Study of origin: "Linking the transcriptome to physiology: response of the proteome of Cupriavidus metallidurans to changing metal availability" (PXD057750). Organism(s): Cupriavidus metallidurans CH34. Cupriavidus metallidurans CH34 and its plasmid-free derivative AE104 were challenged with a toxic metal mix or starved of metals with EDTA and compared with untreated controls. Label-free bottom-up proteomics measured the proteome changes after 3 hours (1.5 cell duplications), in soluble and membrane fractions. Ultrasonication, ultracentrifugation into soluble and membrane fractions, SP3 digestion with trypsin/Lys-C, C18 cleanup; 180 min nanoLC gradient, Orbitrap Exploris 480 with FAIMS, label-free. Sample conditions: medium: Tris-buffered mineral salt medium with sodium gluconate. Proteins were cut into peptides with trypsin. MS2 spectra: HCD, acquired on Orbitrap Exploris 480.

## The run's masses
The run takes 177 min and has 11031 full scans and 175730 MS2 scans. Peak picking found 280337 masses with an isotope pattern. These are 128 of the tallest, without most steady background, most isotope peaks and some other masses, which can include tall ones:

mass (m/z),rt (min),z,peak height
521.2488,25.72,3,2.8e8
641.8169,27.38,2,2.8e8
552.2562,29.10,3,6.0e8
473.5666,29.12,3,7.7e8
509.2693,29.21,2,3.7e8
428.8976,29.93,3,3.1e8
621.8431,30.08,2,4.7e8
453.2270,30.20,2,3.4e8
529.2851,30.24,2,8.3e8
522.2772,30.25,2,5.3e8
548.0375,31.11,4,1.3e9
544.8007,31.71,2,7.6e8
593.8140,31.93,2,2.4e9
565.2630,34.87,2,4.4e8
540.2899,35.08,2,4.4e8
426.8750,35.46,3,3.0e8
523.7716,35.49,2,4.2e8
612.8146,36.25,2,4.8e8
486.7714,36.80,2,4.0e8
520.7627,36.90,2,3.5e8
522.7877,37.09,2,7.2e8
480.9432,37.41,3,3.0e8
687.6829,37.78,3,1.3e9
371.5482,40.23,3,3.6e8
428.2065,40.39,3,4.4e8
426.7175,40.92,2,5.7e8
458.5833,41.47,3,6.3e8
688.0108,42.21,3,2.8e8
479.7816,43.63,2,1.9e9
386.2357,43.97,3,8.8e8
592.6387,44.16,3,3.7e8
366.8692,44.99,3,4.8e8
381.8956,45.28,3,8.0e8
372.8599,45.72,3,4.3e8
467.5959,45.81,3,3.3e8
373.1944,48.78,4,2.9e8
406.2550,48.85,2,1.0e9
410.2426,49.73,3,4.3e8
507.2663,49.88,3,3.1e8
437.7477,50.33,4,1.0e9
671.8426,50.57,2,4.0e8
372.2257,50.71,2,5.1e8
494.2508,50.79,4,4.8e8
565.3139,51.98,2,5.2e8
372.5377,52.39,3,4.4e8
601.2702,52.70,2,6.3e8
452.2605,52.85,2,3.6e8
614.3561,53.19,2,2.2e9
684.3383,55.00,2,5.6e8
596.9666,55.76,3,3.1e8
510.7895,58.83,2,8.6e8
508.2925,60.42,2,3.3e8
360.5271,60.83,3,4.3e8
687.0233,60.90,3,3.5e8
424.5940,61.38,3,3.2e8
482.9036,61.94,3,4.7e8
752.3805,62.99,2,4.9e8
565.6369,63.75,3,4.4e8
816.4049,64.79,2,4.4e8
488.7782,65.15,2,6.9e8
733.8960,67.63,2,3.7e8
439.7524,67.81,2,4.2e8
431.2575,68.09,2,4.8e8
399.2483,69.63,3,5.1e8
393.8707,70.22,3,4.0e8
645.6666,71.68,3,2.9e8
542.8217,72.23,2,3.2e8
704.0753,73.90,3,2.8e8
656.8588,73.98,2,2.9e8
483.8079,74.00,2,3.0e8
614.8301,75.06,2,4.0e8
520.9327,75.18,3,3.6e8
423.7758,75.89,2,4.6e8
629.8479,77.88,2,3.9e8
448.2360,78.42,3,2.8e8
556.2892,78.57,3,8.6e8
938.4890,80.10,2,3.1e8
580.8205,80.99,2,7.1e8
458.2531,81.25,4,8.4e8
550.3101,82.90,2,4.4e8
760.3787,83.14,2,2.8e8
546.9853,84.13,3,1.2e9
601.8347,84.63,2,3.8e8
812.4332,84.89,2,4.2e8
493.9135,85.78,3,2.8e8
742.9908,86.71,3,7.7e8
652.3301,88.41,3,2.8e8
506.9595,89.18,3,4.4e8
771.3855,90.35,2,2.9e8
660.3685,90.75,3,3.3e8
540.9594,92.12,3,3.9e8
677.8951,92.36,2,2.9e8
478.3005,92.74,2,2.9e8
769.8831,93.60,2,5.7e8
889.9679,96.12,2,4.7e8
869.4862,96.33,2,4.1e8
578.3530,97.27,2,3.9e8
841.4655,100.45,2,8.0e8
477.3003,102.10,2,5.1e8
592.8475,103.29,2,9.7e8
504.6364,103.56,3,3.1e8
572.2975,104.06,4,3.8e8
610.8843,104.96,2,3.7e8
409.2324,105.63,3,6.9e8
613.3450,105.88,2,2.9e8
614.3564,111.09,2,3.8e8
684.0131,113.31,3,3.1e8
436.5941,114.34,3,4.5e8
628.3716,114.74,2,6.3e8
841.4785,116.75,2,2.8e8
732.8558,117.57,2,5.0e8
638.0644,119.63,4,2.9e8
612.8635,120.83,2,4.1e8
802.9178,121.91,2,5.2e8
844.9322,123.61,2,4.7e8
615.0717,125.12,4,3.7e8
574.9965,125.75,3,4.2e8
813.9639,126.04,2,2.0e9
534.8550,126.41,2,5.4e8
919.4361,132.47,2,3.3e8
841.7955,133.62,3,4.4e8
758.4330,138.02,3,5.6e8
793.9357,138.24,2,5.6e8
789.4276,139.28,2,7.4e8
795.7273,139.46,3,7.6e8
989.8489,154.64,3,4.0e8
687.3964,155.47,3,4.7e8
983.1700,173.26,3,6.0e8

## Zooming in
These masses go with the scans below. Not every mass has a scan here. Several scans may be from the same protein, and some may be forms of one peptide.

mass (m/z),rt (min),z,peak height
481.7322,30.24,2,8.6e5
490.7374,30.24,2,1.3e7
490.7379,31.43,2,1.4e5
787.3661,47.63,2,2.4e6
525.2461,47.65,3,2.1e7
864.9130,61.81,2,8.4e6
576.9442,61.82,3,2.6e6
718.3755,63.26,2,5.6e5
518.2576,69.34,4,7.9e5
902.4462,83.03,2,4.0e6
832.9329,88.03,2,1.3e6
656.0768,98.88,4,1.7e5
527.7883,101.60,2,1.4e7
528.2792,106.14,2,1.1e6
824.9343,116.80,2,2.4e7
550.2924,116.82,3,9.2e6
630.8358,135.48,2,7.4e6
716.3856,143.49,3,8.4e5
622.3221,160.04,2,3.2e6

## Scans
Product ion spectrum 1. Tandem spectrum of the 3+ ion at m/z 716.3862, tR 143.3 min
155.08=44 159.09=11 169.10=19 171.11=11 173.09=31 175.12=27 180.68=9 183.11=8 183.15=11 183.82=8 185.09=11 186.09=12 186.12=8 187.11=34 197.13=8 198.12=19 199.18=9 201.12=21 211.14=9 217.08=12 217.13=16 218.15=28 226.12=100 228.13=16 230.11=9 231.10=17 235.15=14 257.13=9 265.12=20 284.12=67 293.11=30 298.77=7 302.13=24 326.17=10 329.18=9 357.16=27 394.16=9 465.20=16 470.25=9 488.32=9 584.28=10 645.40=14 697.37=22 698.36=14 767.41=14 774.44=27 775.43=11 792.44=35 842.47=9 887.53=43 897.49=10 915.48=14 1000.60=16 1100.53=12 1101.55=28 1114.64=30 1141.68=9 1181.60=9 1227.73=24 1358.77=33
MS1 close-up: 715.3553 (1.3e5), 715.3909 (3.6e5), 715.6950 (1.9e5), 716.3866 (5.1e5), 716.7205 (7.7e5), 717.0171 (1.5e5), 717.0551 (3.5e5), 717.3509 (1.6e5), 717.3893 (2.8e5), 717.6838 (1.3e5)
Peaks accounted for:
ion	m/z
int. PQ	226.12
b_3-H2O	284.12
b_2-H2O	155.08
y_7	887.53
y_13++	792.44
y_11	1358.77
b_2	173.09
int. EY	293.11
y_9	1114.64
y_2	218.15
y_6	774.44
int. PQM	357.16
b_3	302.13
y_10	1227.73
int. PQMLNI	697.37
y_2-NH3	201.12
int. EY-CO	265.12
int. PQ-CO	198.12
int. TE	231.10
y_8	1000.60
int. LN	228.13
b_4	465.20
y_5	645.40
y_3-H2O	329.18
int. TEY	394.16
Hits:
1. ATEYVPQMLNIIEK[Carbamidomethyl]LEAK, moderate
From: Cysteine--tRNA ligase (cysS, Q1LPF5), if the peptide is right

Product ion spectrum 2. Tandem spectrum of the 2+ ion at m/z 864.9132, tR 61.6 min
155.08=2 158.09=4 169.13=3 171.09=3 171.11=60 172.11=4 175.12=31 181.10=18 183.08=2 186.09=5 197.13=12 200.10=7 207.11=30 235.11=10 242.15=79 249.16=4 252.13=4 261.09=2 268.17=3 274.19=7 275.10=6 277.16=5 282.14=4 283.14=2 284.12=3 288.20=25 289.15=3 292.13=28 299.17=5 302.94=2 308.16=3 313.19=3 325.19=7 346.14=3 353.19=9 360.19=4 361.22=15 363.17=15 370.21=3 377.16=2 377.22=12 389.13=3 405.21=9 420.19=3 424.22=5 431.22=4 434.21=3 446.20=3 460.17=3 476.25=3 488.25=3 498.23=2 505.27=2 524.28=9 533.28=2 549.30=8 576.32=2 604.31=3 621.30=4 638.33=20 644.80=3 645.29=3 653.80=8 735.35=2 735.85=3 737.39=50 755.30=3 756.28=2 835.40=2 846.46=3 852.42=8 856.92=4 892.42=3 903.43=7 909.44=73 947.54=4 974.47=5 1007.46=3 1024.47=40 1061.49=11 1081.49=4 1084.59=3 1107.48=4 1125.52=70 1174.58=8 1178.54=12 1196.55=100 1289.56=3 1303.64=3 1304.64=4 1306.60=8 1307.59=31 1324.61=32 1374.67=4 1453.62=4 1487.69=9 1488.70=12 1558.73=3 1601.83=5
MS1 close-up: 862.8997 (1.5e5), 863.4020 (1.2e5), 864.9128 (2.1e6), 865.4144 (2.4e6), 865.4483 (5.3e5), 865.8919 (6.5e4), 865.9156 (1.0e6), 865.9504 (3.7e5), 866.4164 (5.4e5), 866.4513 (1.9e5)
Peaks accounted for:
ion	m/z
y_11	1196.55
b_3	242.15
y_8	909.44
y_10	1125.52
b_2	171.11
y_6	737.39
y_9	1024.47
y_12	1324.61
y_12-NH3	1307.59
y_1	175.12
int. AY-CO	207.11
int. YQ	292.13
y_5	638.33
y_3	361.22
int. AYQ	363.17
y_13 iso1	1488.70
y_11-H2O	1178.54
a_4	377.22
int. AY	235.11
y_4	524.28
y_13	1487.69
b_4	405.21
y_12-H2O	1306.60
y_7	852.42
y_12-H2O++	653.80
y_2	274.19
int. QA	200.10
int. QA-CO	172.11
y_5-NH3	621.30
y_1-NH3	158.09
y_8-NH3	892.42
int. TDGD	389.13
int. LAYQ	476.25
b_6	604.31
b_5	533.28
y_7-NH3	835.40
Hits:
1. GLAYQATDGDVNYSVR, very strong
From: Cysteine--tRNA ligase (cysS, Q1LPF5)
Further peaks fit a co-eluting peptide: KLNAELSAGMQSPDIR, charge 2, m/z 865.45; its peaks: y_2 288.20, y_8 903.43, y_9 974.47, y_11 1174.58, y_12 1303.64, y_13 1374.67

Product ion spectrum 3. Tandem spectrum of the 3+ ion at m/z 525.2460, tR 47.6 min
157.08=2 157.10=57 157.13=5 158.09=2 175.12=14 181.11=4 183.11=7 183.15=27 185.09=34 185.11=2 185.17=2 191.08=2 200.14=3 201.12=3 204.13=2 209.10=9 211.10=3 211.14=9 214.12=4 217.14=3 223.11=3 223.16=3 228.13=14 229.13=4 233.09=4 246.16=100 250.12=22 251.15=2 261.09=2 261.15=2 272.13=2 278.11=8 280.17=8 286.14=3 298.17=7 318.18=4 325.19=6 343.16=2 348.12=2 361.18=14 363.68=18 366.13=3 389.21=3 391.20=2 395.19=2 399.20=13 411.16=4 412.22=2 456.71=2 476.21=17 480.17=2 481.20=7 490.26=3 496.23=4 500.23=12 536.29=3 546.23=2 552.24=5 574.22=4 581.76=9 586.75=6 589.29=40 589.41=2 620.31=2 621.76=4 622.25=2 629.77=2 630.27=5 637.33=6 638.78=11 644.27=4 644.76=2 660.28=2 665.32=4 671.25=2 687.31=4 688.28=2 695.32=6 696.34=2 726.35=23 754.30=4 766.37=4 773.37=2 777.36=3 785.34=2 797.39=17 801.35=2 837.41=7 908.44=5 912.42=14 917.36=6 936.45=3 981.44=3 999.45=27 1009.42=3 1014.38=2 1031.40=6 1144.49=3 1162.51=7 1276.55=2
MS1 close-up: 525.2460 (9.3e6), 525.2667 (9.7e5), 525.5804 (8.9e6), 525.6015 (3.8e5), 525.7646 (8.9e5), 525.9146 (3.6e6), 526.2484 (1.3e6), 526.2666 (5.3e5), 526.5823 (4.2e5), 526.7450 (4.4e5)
Peaks accounted for:
ion	m/z
y_2	246.16
a_2	157.10
y_5	589.29
b_2	185.09
int. PL-CO	183.15
y_9	999.45
y_6	726.35
int. NY-CO	250.12
y_6++	363.68
y_4	476.21
y_7	797.39
y_1	175.12
y_8	912.42
y_3	361.18
int. LN	228.13
y_7++	399.20
y_9++	500.23
y_11++	638.78
int. PL	211.14
y_10++	581.76
int. AH	209.10
b_3-H2O	280.17
int. NY	278.11
y_10	1162.51
int. HLDD	481.20
b_3	298.17
int. PLN	325.19
y_12++	695.32
y_11-NH3++	630.27
y_13+++	496.23
int. AH-CO	181.11
y_2-NH3	229.13
int. SDAH	411.16
y_9-H2O	981.44
int. LN-CO	200.14
int. HL-CO	223.16
int. YSD	366.13
y_11-H2O++	629.77
int. HL	251.15
b_4	412.22
y_8++	456.71
int. NYSD	480.17
int. LNY	391.20
b_4-NH3	395.19
y_1-NH3	158.09
int. YSD-H2O	348.12
y_11	1276.55
Hits:
1. SPLNYSDAHLDDAR, very strong
From: Cysteine--tRNA ligase (cysS, Q1LPF5)
Further peaks fit a co-eluting peptide: AAAAEFSIDR, charge 2, m/z 525.76; its peaks: b_3 214.12, y_4 490.26, y_5 637.33, y_6 766.37, y_7 837.41, y_8 908.44

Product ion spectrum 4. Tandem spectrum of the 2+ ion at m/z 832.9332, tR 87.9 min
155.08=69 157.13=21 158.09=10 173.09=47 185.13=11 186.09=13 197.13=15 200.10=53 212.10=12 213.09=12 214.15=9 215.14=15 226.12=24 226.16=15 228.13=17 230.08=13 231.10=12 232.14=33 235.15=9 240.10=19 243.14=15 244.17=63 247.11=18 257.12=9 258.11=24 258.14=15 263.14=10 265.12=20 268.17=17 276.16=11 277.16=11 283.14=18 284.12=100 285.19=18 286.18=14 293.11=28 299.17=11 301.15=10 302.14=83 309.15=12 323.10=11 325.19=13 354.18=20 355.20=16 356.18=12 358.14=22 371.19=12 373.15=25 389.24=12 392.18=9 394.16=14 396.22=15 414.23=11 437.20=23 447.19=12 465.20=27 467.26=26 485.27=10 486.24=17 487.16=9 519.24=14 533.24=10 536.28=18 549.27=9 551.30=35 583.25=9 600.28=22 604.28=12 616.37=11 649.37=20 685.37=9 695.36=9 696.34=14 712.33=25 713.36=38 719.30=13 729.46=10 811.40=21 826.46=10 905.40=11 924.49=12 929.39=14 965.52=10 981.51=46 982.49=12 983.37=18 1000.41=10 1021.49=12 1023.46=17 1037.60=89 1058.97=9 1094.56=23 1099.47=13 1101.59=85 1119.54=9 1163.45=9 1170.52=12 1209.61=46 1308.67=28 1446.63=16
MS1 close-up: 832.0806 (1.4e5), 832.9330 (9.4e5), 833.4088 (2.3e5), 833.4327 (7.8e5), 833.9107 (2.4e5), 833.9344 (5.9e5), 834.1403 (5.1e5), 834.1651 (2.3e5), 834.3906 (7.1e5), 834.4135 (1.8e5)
Peaks accounted for:
ion	m/z
b_3-H2O	284.12
y_9-CH4SO	1037.60
y_9	1101.59
b_3	302.14
b_2-H2O	155.08
b_2	173.09
int. PQM[Oxidation]LNI	713.36
y_9++	551.30
b_4	465.20
int. PQM[Oxidation]	373.15
a_4	437.20
int. PQM[Oxidation]LN	600.28
int. PQM[Oxidation]L	486.24
y_2-H2O	258.14
int. TEY	394.16
int. VPQ	325.19
y_3	389.24
b_4-H2O	447.19
y_5	616.37
y_2	276.16
y_6	729.46
Hits:
1. ATEYVPQM[Oxidation]LNIIEK, very strong
From: Cysteine--tRNA ligase (cysS, Q1LPF5)

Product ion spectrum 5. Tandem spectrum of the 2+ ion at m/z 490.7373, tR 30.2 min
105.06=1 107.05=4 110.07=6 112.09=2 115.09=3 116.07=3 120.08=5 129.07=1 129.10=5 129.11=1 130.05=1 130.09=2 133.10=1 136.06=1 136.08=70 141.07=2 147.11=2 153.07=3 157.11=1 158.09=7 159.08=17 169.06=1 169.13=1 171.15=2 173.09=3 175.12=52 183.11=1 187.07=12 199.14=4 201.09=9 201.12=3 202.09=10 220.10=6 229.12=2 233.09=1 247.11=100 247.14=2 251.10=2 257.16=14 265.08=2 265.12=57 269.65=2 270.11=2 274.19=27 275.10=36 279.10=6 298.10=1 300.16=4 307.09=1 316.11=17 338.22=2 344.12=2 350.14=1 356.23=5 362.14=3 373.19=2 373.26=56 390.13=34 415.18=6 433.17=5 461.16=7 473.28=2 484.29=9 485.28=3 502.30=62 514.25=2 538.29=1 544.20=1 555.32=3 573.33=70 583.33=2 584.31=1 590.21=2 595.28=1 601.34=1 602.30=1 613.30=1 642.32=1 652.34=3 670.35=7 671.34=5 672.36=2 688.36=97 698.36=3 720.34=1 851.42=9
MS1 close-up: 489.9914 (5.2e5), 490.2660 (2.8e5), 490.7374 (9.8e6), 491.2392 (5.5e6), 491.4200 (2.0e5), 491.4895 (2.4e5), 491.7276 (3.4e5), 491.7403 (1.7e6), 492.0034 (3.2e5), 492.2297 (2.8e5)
Peaks accounted for:
ion	m/z
y_6	688.36
imm Y	136.08
y_5	573.33
y_4	502.30
a_2	265.12
y_3	373.26
y_1	175.12
b_2-H2O	275.10
b_3-H2O	390.13
y_2	274.19
int. DAE	316.11
int. DA-CO	159.08
y_2-NH3	257.16
int. DA	187.07
int. AE	201.09
y_4-H2O	484.29
y_7	851.42
y_1-NH3	158.09
b_4-H2O	461.16
y_6-H2O	670.35
int. YD	279.10
y_6-NH3	671.34
y_3-NH3	356.23
int. VV	199.14
int. AEV	300.16
int. AE-CO	173.09
int. EV-CO	201.12
y_5-H2O	555.32
int. VV-CO	171.15
int. EV	229.12
int. YD-CO	251.10
imm R-NH3	112.09
b_5-H2O	590.21
int. DAE-H2O	298.10
y_1-H2O	157.11
int. YDA	350.14
imm R	129.11
Hits:
1. EYDAEVVR, very strong
From: Cysteine--tRNA ligase (cysS, Q1LPF5)

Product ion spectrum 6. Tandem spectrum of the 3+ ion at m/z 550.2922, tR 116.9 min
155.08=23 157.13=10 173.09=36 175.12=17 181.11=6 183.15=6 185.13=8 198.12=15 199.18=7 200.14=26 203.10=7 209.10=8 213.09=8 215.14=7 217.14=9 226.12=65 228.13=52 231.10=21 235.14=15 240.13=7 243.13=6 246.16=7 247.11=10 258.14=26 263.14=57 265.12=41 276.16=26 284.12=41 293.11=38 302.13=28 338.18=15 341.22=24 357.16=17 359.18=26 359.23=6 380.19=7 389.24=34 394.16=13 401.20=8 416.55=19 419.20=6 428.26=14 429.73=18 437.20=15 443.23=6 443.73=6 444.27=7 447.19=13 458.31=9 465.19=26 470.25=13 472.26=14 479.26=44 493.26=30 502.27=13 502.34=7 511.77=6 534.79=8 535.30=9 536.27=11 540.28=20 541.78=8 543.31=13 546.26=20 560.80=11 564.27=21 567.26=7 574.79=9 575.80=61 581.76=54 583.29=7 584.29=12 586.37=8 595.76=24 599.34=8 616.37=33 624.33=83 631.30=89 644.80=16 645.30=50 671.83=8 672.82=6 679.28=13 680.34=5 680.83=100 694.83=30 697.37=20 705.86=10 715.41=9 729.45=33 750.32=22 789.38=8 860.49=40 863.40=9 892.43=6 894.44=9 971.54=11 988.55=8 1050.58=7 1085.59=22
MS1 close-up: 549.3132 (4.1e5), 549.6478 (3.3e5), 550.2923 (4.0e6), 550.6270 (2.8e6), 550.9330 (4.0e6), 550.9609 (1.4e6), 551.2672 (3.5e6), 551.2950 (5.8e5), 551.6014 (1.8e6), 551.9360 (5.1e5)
Against scan 4, the neutral mass is about 16.00 Da lighter. The peaks in common include scan 4's b_2, b_3, b_4, y_2, y_3, y_5 and y_6. Shifted by that mass, divided by the ion's charge: scan 4's y_9 to 1085.59, y_9++ to 543.31.
Peaks accounted for:
ion	m/z
b_3-H2O	284.12
y_7	860.49
b_2	173.09
y_3	389.24
y_5	616.37
y_6	729.45
b_3	302.13
y_2-H2O	258.14
y_2	276.16
b_4	465.19
int. MLN	359.18
int. LNI	341.22
b_2-H2O	155.08
y_9	1085.59
b_5	564.27
int. PQMLNI	697.37
b_5-H2O	546.26
int. PQM	357.16
a_4	437.20
int. MLNI	472.26
int. TEY	394.16
y_9++	543.31
b_4-H2O	447.19
int. PQMLN	584.29
a_5	536.27
y_8-NH3	971.54
y_9-NH3++	534.79
y_5-NH3	599.34
b_7	789.38
y_8	988.55
Hits:
1. ATEYVPQMLNIIEK, very strong
From: Cysteine--tRNA ligase (cysS, Q1LPF5)

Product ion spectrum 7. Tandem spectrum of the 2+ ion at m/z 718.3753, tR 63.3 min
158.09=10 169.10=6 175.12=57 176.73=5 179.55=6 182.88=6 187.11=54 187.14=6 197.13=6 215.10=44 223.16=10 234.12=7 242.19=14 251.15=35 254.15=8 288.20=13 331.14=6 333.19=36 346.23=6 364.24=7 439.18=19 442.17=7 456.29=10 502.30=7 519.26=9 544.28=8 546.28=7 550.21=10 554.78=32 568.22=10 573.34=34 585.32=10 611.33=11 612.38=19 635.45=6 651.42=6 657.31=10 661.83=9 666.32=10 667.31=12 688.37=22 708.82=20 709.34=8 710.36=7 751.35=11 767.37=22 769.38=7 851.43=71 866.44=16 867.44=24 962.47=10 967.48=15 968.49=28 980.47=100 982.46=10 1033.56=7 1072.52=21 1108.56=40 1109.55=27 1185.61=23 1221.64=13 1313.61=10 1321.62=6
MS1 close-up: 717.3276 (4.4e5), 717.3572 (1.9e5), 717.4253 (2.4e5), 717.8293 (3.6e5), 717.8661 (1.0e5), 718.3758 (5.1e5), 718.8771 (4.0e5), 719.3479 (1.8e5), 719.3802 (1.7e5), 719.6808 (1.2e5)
Against scan 5, the neutral mass is about 455.28 Da heavier. Recurring here: scan 5's y_1, y_4, y_5, y_6 and y_7.
Peaks accounted for:
ion	m/z
y_8	980.47
y_7	851.43
y_1	175.12
a_2	187.11
b_2	215.10
y_9	1108.56
y_5	573.34
y_9++	554.78
y_6	688.37
int. LK	242.19
y_10	1221.64
y_10++	611.33
b_5	585.32
b_4	456.29
y_1-NH3	158.09
y_4	502.30
Hits:
1. DVLKEYDAEVVR, very strong
From: Cysteine--tRNA ligase (cysS, Q1LPF5)

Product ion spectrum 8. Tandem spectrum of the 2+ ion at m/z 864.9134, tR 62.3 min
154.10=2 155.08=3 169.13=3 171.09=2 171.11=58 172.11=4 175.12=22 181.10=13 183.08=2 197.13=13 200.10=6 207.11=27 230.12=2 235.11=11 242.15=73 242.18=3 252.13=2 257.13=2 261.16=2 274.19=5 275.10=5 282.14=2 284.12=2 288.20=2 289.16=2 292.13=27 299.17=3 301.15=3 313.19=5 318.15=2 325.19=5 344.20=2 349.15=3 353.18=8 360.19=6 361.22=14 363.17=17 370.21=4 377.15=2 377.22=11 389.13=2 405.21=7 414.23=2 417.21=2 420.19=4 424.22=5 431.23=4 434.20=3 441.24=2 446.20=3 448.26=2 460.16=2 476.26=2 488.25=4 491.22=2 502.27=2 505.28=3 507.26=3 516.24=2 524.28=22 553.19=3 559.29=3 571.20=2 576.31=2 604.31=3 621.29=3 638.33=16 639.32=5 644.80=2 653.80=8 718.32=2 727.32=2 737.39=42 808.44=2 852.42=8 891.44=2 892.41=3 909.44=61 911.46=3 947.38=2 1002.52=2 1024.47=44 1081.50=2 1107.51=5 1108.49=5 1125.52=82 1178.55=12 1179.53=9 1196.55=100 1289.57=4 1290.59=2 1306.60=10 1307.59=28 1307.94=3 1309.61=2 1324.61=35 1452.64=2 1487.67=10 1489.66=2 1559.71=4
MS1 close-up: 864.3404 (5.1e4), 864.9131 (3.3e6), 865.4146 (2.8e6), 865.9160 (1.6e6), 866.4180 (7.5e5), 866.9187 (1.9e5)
Same precursor as scan 2. The peaks in common include that scan's y_6, y_7, y_8, y_9, y_10, y_11, y_12 and y_13.
Peaks accounted for:
ion	m/z
y_11	1196.55
y_10	1125.52
b_3	242.15
y_8	909.44
b_2	171.11
y_9	1024.47
y_6	737.39
y_12	1324.61
y_12-NH3	1307.59
int. YQ	292.13
int. AY-CO	207.11
y_4	524.28
y_1	175.12
int. AYQ	363.17
y_5	638.33
y_3	361.22
y_11-H2O	1178.55
a_4	377.22
int. AY	235.11
y_13	1487.67
y_12-H2O	1306.60
y_11-NH3	1179.53
y_7	852.42
y_12-H2O++	653.80
b_4	405.21
int. QA	200.10
y_2	274.19
y_10-H2O	1107.51
y_10-NH3	1108.49
int. QA-CO	172.11
int. AYQA	434.20
y_5-NH3	621.29
int. QAT	301.15
b_6	604.31
y_4-NH3	507.26
y_8-NH3	892.41
b_5-NH3	516.24
y_3-NH3	344.20
y_8-H2O	891.44
a_6	576.31
Hits:
1. GLAYQATDGDVNYSVR, very strong
From: Cysteine--tRNA ligase (cysS, Q1LPF5)

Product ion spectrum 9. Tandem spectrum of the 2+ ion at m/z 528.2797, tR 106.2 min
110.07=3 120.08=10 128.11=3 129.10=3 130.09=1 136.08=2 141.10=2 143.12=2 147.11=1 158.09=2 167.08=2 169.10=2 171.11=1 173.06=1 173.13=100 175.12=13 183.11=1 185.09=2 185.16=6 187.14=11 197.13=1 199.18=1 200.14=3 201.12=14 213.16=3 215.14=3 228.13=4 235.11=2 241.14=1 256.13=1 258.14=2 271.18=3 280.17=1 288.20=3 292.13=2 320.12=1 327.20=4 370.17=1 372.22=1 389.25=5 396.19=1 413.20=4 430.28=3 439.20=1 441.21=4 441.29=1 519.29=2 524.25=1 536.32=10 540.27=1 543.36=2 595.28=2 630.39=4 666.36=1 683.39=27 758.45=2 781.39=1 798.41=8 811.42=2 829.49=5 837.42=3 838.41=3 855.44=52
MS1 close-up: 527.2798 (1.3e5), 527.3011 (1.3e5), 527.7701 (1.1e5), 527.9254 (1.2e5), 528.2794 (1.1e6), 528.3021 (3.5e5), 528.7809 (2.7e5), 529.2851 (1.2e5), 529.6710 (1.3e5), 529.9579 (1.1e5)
Peaks accounted for:
ion	m/z
a_2	173.13
y_7	855.44
y_5	683.39
b_2	201.12
y_1	175.12
int. TI-CO	187.14
y_4	536.32
imm F	120.08
y_6	798.41
y_3	389.25
int. TI	215.14
y_7-NH3	838.41
y_7-H2O	837.42
y_2-NH3	271.18
y_2	288.20
y_1-NH3	158.09
int. LG-CO	143.12
y_4-NH3	519.29
b_3	258.14
y_6-NH3	781.39
int. TI-H2O	197.13
y_3-NH3	372.22
int. GN[Deamidated]F	320.12
b_2-H2O	183.11
int. FFT	396.19
int. GN[Deamidated]	173.06
int. LG	171.11
y_5-NH3	666.36
Hits:
1. SLGN[Deamidated]FFTIR, very strong
From: Cysteine--tRNA ligase (cysS, Q1LPF5)

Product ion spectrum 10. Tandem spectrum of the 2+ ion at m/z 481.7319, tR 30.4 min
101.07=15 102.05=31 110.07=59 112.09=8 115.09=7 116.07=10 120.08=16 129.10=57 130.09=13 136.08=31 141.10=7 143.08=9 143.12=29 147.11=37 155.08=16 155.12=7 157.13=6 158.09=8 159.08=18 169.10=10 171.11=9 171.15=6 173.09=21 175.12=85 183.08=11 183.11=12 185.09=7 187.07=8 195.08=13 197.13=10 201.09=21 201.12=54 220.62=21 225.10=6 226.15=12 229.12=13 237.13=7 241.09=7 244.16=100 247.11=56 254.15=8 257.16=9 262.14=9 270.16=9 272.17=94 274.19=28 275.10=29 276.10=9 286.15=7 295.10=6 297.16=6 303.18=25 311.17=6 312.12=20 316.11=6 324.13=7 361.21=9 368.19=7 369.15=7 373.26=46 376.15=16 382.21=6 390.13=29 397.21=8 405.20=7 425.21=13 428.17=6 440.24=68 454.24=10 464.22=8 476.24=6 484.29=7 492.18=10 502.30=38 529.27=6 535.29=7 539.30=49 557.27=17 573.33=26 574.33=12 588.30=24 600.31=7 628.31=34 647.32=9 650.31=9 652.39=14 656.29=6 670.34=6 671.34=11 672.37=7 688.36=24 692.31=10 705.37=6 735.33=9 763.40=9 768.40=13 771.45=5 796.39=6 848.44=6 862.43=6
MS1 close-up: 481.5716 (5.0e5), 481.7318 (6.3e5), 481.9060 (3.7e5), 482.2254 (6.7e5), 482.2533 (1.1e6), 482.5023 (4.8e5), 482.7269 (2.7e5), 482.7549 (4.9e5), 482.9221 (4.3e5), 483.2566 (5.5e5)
Relative to scan 5, the neutral mass is about 18.01 Da lighter. The peaks in common include that scan's y_1, y_2, y_3, y_4, y_5 and y_6.
Peaks accounted for:
ion	m/z
y_1	175.12
a_2	247.11
y_3	373.26
y_4	502.30
imm E	102.05
imm Y	136.08
b_2	275.10
b_3	390.13
y_2	274.19
y_5	573.33
y_6	688.36
y_6-NH3	671.34
y_2-NH3	257.16
imm R-NH3	112.09
y_1-NH3	158.09
y_4-H2O	484.29
int. DAE	316.11
Hits:
1. [Glu->pyro-Glu]-EYDAEVVR, moderate
From: Cysteine--tRNA ligase (cysS, Q1LPF5), if the peptide is right

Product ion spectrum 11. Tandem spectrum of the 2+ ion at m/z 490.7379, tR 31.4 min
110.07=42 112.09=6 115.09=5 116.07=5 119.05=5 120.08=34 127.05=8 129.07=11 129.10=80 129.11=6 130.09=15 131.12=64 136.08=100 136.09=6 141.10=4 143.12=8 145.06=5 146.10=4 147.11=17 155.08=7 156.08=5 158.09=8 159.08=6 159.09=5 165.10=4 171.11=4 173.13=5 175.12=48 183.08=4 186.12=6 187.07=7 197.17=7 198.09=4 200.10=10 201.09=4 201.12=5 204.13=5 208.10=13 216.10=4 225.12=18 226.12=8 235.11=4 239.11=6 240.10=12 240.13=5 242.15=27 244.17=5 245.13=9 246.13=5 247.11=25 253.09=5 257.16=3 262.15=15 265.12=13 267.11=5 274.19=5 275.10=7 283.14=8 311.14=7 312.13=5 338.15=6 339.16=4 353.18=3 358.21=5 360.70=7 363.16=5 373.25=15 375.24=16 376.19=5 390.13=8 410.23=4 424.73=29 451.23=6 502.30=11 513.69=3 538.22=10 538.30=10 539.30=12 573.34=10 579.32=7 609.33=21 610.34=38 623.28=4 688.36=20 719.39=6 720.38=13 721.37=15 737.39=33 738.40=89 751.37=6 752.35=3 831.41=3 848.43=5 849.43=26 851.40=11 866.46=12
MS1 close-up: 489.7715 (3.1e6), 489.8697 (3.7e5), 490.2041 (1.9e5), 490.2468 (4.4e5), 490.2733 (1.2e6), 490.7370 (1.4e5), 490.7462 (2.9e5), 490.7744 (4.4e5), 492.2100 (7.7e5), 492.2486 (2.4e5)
Same precursor as scan 5. Shared peaks include scan 5's y_1, y_2, y_3, y_4, y_5 and y_6.
Peaks accounted for:
ion	m/z
imm Y	136.08
y_1	175.12
y_6	688.36
y_3	373.25
a_2	265.12
y_4	502.30
y_5	573.34
y_1-NH3	158.09
b_3-H2O	390.13
b_2-H2O	275.10
imm R-NH3	112.09
imm R	129.11
y_2	274.19
y_2-NH3	257.16
Hits:
1. EYDAEVVR, very strong
From: Cysteine--tRNA ligase (cysS, Q1LPF5)

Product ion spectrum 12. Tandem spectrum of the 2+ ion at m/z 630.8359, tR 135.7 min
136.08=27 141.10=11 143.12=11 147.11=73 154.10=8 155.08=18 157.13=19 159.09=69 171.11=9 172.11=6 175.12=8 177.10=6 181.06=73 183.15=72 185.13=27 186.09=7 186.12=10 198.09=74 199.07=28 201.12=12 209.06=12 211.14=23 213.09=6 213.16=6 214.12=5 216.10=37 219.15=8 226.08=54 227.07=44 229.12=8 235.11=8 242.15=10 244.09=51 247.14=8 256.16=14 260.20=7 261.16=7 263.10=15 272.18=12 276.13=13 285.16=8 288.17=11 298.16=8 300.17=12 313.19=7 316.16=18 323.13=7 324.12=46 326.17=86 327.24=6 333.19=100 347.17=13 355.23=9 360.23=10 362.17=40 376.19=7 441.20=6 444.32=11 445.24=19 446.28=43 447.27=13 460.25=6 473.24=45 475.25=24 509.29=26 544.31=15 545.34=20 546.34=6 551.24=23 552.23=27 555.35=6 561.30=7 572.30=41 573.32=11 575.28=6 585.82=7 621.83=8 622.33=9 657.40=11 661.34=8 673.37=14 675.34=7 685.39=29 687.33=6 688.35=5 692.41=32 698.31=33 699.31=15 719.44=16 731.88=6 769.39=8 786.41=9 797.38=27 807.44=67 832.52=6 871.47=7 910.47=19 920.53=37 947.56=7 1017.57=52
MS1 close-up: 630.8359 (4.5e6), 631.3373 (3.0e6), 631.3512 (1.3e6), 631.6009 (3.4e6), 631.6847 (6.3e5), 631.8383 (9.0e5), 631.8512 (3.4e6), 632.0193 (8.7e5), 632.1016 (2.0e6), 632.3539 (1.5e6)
Peaks accounted for:
ion	m/z
y_2	333.19
int. DPL	326.17
y_1	147.11
int. PL-CO	183.15
imm W	159.09
y_6	807.44
b_2-H2O	226.08
y_8	1017.57
b_2	244.09
b_3-NH3	324.12
int. PLDF	473.24
b_2-NH3	227.07
y_3	446.28
int. DFV	362.17
a_2	216.10
y_7	920.53
b_6-H2O	698.31
y_5	692.41
int. PLDFVL	685.39
b_5-NH3	552.23
b_7-H2O	797.38
y_8++	509.29
int. LDFV	475.25
int. PL	211.14
b_5-H2O	551.24
y_4	545.34
b_8-H2O	910.47
y_2-NH3	316.16
int. DF	263.10
int. LW	300.17
int. LD-CO	201.12
int. LW-CO	272.18
int. FVL	360.23
precursor-H2O++ iso1	622.33
int. DF-CO	235.11
precursor-H2O++	621.83
int. LD	229.12
int. FV-CO	219.15
int. FV	247.14
b_3-H2O	323.13
int. LDF	376.19
int. DP	213.09
int. DPLD	441.20
int. VL	213.16
Hits:
1. QDPLDFVLWK, very strong
From: Cysteine--tRNA ligase (cysS, Q1LPF5)

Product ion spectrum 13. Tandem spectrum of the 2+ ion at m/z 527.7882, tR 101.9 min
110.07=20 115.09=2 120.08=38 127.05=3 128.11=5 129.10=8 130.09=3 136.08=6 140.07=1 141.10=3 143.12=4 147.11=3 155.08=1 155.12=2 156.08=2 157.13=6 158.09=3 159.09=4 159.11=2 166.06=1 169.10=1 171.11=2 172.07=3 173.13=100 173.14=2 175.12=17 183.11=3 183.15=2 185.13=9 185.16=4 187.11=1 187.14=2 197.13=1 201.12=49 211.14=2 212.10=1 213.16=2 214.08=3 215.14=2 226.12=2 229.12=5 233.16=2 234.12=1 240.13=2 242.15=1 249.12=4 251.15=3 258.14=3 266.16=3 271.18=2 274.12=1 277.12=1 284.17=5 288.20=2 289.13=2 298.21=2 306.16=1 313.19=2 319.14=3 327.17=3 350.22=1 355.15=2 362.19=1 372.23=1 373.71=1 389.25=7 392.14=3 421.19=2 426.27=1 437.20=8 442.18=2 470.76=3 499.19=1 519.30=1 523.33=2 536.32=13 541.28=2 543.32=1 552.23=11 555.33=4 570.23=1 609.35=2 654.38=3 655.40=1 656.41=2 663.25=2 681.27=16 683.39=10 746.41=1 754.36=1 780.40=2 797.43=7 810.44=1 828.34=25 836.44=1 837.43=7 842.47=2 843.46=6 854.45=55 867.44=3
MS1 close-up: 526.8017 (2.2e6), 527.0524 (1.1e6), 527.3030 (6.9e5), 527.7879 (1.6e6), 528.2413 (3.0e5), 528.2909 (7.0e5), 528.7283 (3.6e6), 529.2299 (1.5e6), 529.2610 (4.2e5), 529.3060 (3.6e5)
Compared with scan 9, the neutral mass is about 0.98 Da lighter. Recurring here: that scan's b_2, b_3, y_1, y_2, y_3, y_4 and y_5. Moved by the same mass: that scan's y_6 to 797.43, y_7 to 854.45.
Peaks accounted for:
ion	m/z
a_2	173.13
y_7	854.45
b_2	201.12
imm F	120.08
y_1	175.12
y_4	536.32
y_5	683.39
y_3	389.25
y_6	797.43
y_7-NH3	837.43
int. LG-CO	143.12
int. FT	249.12
b_2-H2O	183.11
b_3	258.14
int. GN	172.07
int. GNF	319.14
y_1-NH3	158.09
int. TI	215.14
int. LG	171.11
y_2	288.20
int. TI-CO	187.14
b_3-H2O	240.13
y_2-NH3	271.18
y_6-NH3	780.40
y_7-H2O	836.44
int. TI-H2O	197.13
Hits:
1. SLGNFFTIR, very strong
From: Cysteine--tRNA ligase (cysS, Q1LPF5)
Further peaks fit a co-eluting peptide: DLFEDMMR, charge 2, m/z 528.73; its peaks: b_2 229.12, y_2 306.16, y_3 437.20, y_4 552.23, y_5 681.27, y_6 828.34

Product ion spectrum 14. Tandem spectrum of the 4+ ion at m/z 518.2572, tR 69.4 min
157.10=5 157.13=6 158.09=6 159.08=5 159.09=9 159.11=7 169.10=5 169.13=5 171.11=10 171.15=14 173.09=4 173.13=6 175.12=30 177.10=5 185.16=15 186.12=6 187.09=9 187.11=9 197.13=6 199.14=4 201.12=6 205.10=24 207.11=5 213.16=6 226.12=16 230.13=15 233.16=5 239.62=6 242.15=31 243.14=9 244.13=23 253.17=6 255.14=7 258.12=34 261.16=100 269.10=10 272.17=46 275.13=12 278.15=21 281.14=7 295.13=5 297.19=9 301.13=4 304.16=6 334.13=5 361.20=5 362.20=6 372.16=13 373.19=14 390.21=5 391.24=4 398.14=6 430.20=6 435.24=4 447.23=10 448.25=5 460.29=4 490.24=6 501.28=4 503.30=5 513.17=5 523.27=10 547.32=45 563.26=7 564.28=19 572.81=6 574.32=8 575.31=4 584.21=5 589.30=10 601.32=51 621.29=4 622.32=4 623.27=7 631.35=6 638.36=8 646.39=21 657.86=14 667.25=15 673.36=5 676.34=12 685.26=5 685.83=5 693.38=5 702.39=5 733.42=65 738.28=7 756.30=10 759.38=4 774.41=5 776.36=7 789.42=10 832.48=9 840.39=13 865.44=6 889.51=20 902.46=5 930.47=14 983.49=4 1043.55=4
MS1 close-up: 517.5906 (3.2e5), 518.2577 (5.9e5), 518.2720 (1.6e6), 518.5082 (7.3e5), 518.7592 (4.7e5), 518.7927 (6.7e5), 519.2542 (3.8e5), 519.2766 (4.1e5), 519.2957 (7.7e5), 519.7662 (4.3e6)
Peaks accounted for:
ion	m/z
y_10++	601.32
y_2	272.17
int. ALG	242.15
y_1	175.12
int. ATA	244.13
y_4	564.28
int. ATA-H2O	226.12
b_6-H2O	667.25
y_11++	657.86
b_2	269.10
y_8++	523.27
b_7	756.30
b_7-H2O	738.28
y_2-NH3	255.14
y_6	776.36
y_1-NH3	158.09
b_3	398.14
y_9++	572.81
b_4	513.17
y_12++	693.38
b_6-H2O++	334.13
b_6	685.26
b_5	584.21
Hits:
1. MHEDATALGVIRPDYEPR, very strong
From: Cysteine--tRNA ligase (cysS, Q1LPF5)

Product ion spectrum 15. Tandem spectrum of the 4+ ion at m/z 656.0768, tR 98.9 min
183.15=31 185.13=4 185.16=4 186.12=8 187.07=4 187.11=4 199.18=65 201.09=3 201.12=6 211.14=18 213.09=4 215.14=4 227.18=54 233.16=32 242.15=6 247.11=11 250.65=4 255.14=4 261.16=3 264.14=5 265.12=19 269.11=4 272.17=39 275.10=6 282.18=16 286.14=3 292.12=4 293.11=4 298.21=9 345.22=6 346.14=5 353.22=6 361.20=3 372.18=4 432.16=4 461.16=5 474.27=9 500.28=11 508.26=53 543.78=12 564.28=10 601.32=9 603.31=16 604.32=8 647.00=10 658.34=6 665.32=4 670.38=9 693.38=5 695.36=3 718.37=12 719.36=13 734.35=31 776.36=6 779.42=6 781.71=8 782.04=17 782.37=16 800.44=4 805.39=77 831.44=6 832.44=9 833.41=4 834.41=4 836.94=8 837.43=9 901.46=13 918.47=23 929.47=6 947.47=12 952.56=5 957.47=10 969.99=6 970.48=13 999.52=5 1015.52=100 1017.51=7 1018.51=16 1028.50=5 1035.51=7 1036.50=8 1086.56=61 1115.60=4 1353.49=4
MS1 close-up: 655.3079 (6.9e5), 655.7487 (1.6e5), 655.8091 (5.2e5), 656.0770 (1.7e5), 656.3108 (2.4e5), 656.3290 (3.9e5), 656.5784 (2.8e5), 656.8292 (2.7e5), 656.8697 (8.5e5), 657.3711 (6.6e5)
Relative to scan 14, this peptide measures about 551.28 Da heavier. The peaks in common include that scan's y_2, y_4, y_6, y_10++ and y_12++.
Peaks accounted for:
ion	m/z
y_2	272.17
a_2	233.16
y_17++ iso1	970.48
y_16++	901.46
y_4	564.28
y_17+++	647.00
y_15++ iso1	837.43
y_10++	601.32
y_15++	836.94
y_18++	1035.51
y_17++	969.99
y_6	776.36
y_14++	779.42
y_8-NH3	1028.50
y_12++	693.38
y_2-NH3	255.14
b_5-H2O	665.32
b_2	261.16
Hits:
1. FIQYMHEDATALGVIRPDYEPR, very strong
From: Cysteine--tRNA ligase (cysS, Q1LPF5)
Further peaks fit a co-eluting peptide: LIAPIAMEEGLR, charge 2, m/z 656.87; its peaks: b_2 227.18, b_3 298.21, y_3 345.22, y_5 603.31, y_6 734.35, y_7 805.39, y_8 918.47, y_9 1015.52, y_10 1086.56

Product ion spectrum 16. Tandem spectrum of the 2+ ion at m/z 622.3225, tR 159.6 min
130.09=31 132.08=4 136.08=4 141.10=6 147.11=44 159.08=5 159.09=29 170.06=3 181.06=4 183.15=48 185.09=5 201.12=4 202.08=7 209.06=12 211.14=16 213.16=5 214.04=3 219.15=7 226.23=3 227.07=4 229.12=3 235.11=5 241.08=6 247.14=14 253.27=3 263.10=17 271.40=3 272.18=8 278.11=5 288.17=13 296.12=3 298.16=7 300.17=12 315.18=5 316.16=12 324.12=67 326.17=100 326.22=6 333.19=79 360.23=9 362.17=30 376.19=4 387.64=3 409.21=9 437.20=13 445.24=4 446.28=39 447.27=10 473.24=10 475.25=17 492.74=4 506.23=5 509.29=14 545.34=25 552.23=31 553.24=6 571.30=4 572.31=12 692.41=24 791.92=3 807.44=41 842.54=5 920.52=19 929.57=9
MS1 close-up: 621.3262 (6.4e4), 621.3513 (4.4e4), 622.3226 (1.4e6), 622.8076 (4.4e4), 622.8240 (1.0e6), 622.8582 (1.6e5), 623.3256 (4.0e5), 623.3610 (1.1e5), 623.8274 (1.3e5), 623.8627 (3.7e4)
Compared with scan 12, the neutral mass is about 17.03 Da lighter. Recurring here: scan 12's y_1, y_2, y_3, y_4, y_5, y_6, y_7 and y_8++. Shifted by that mass: scan 12's b_2 to 227.07.
Peaks accounted for:
ion	m/z
int. DPL	326.17
y_2	333.19
b_3	324.12
int. PL-CO	183.15
y_1	147.11
y_6	807.44
y_3	446.28
y_1-NH3	130.09
b_5	552.23
int. DFV	362.17
imm W	159.09
y_4	545.34
y_5	692.41
y_7	920.52
int. DF	263.10
int. LDFV	475.25
int. PL	211.14
int. FV	247.14
y_8++	509.29
b_4	437.20
int. LW	300.17
b_2-H2O	209.06
int. PLDFV	572.31
y_2-NH3	316.16
int. PLDF	473.24
int. FVL	360.23
a_4	409.21
int. LW-CO	272.18
int. FV-CO	219.15
y_2-H2O	315.18
int. VL	213.16
int. DF-CO	235.11
b_2	227.07
int. LD-CO	201.12
int. LD	229.12
a_3	296.12
Hits:
1. [Gln->pyro-Glu]-QDPLDFVLWK, very strong
From: Cysteine--tRNA ligase (cysS, Q1LPF5)

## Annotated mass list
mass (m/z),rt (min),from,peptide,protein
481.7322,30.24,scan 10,[Glu->pyro-Glu]-EYDAEVVR (uncertain),"cysS, if the peptide is right"
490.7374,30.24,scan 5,EYDAEVVR,cysS
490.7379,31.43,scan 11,EYDAEVVR,cysS
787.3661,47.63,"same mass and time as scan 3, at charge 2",SPLNYSDAHLDDAR,cysS
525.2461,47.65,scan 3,SPLNYSDAHLDDAR,cysS
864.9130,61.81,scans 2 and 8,GLAYQATDGDVNYSVR,cysS
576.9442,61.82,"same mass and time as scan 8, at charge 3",GLAYQATDGDVNYSVR,cysS
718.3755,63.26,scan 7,DVLKEYDAEVVR,cysS
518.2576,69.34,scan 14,MHEDATALGVIRPDYEPR,cysS
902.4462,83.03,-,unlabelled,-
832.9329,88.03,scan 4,ATEYVPQM[Oxidation]LNIIEK,cysS
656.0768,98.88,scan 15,FIQYMHEDATALGVIRPDYEPR,cysS
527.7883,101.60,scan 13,SLGNFFTIR,cysS
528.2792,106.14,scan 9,SLGN[Deamidated]FFTIR,cysS
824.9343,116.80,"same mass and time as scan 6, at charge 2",ATEYVPQMLNIIEK,cysS
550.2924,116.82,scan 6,ATEYVPQMLNIIEK,cysS
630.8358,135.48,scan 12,QDPLDFVLWK,cysS
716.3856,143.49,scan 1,ATEYVPQMLNIIEK[Carbamidomethyl]LEAK (uncertain),"cysS, if the peptide is right"
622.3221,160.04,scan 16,[Gln->pyro-Glu]-QDPLDFVLWK,cysS

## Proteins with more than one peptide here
- Scans 2, 3, 4, 5, 6, 7, 8, 9, 11, 12, 13, 14, 15 and 16: 9 peptides of Cysteine--tRNA ligase (cysS, Q1LPF5). These scans cover residues 123-158, 163-178, 207-216, 304-324 and 334-347 of its 491 residues. Scans 1 and 10 may belong here too.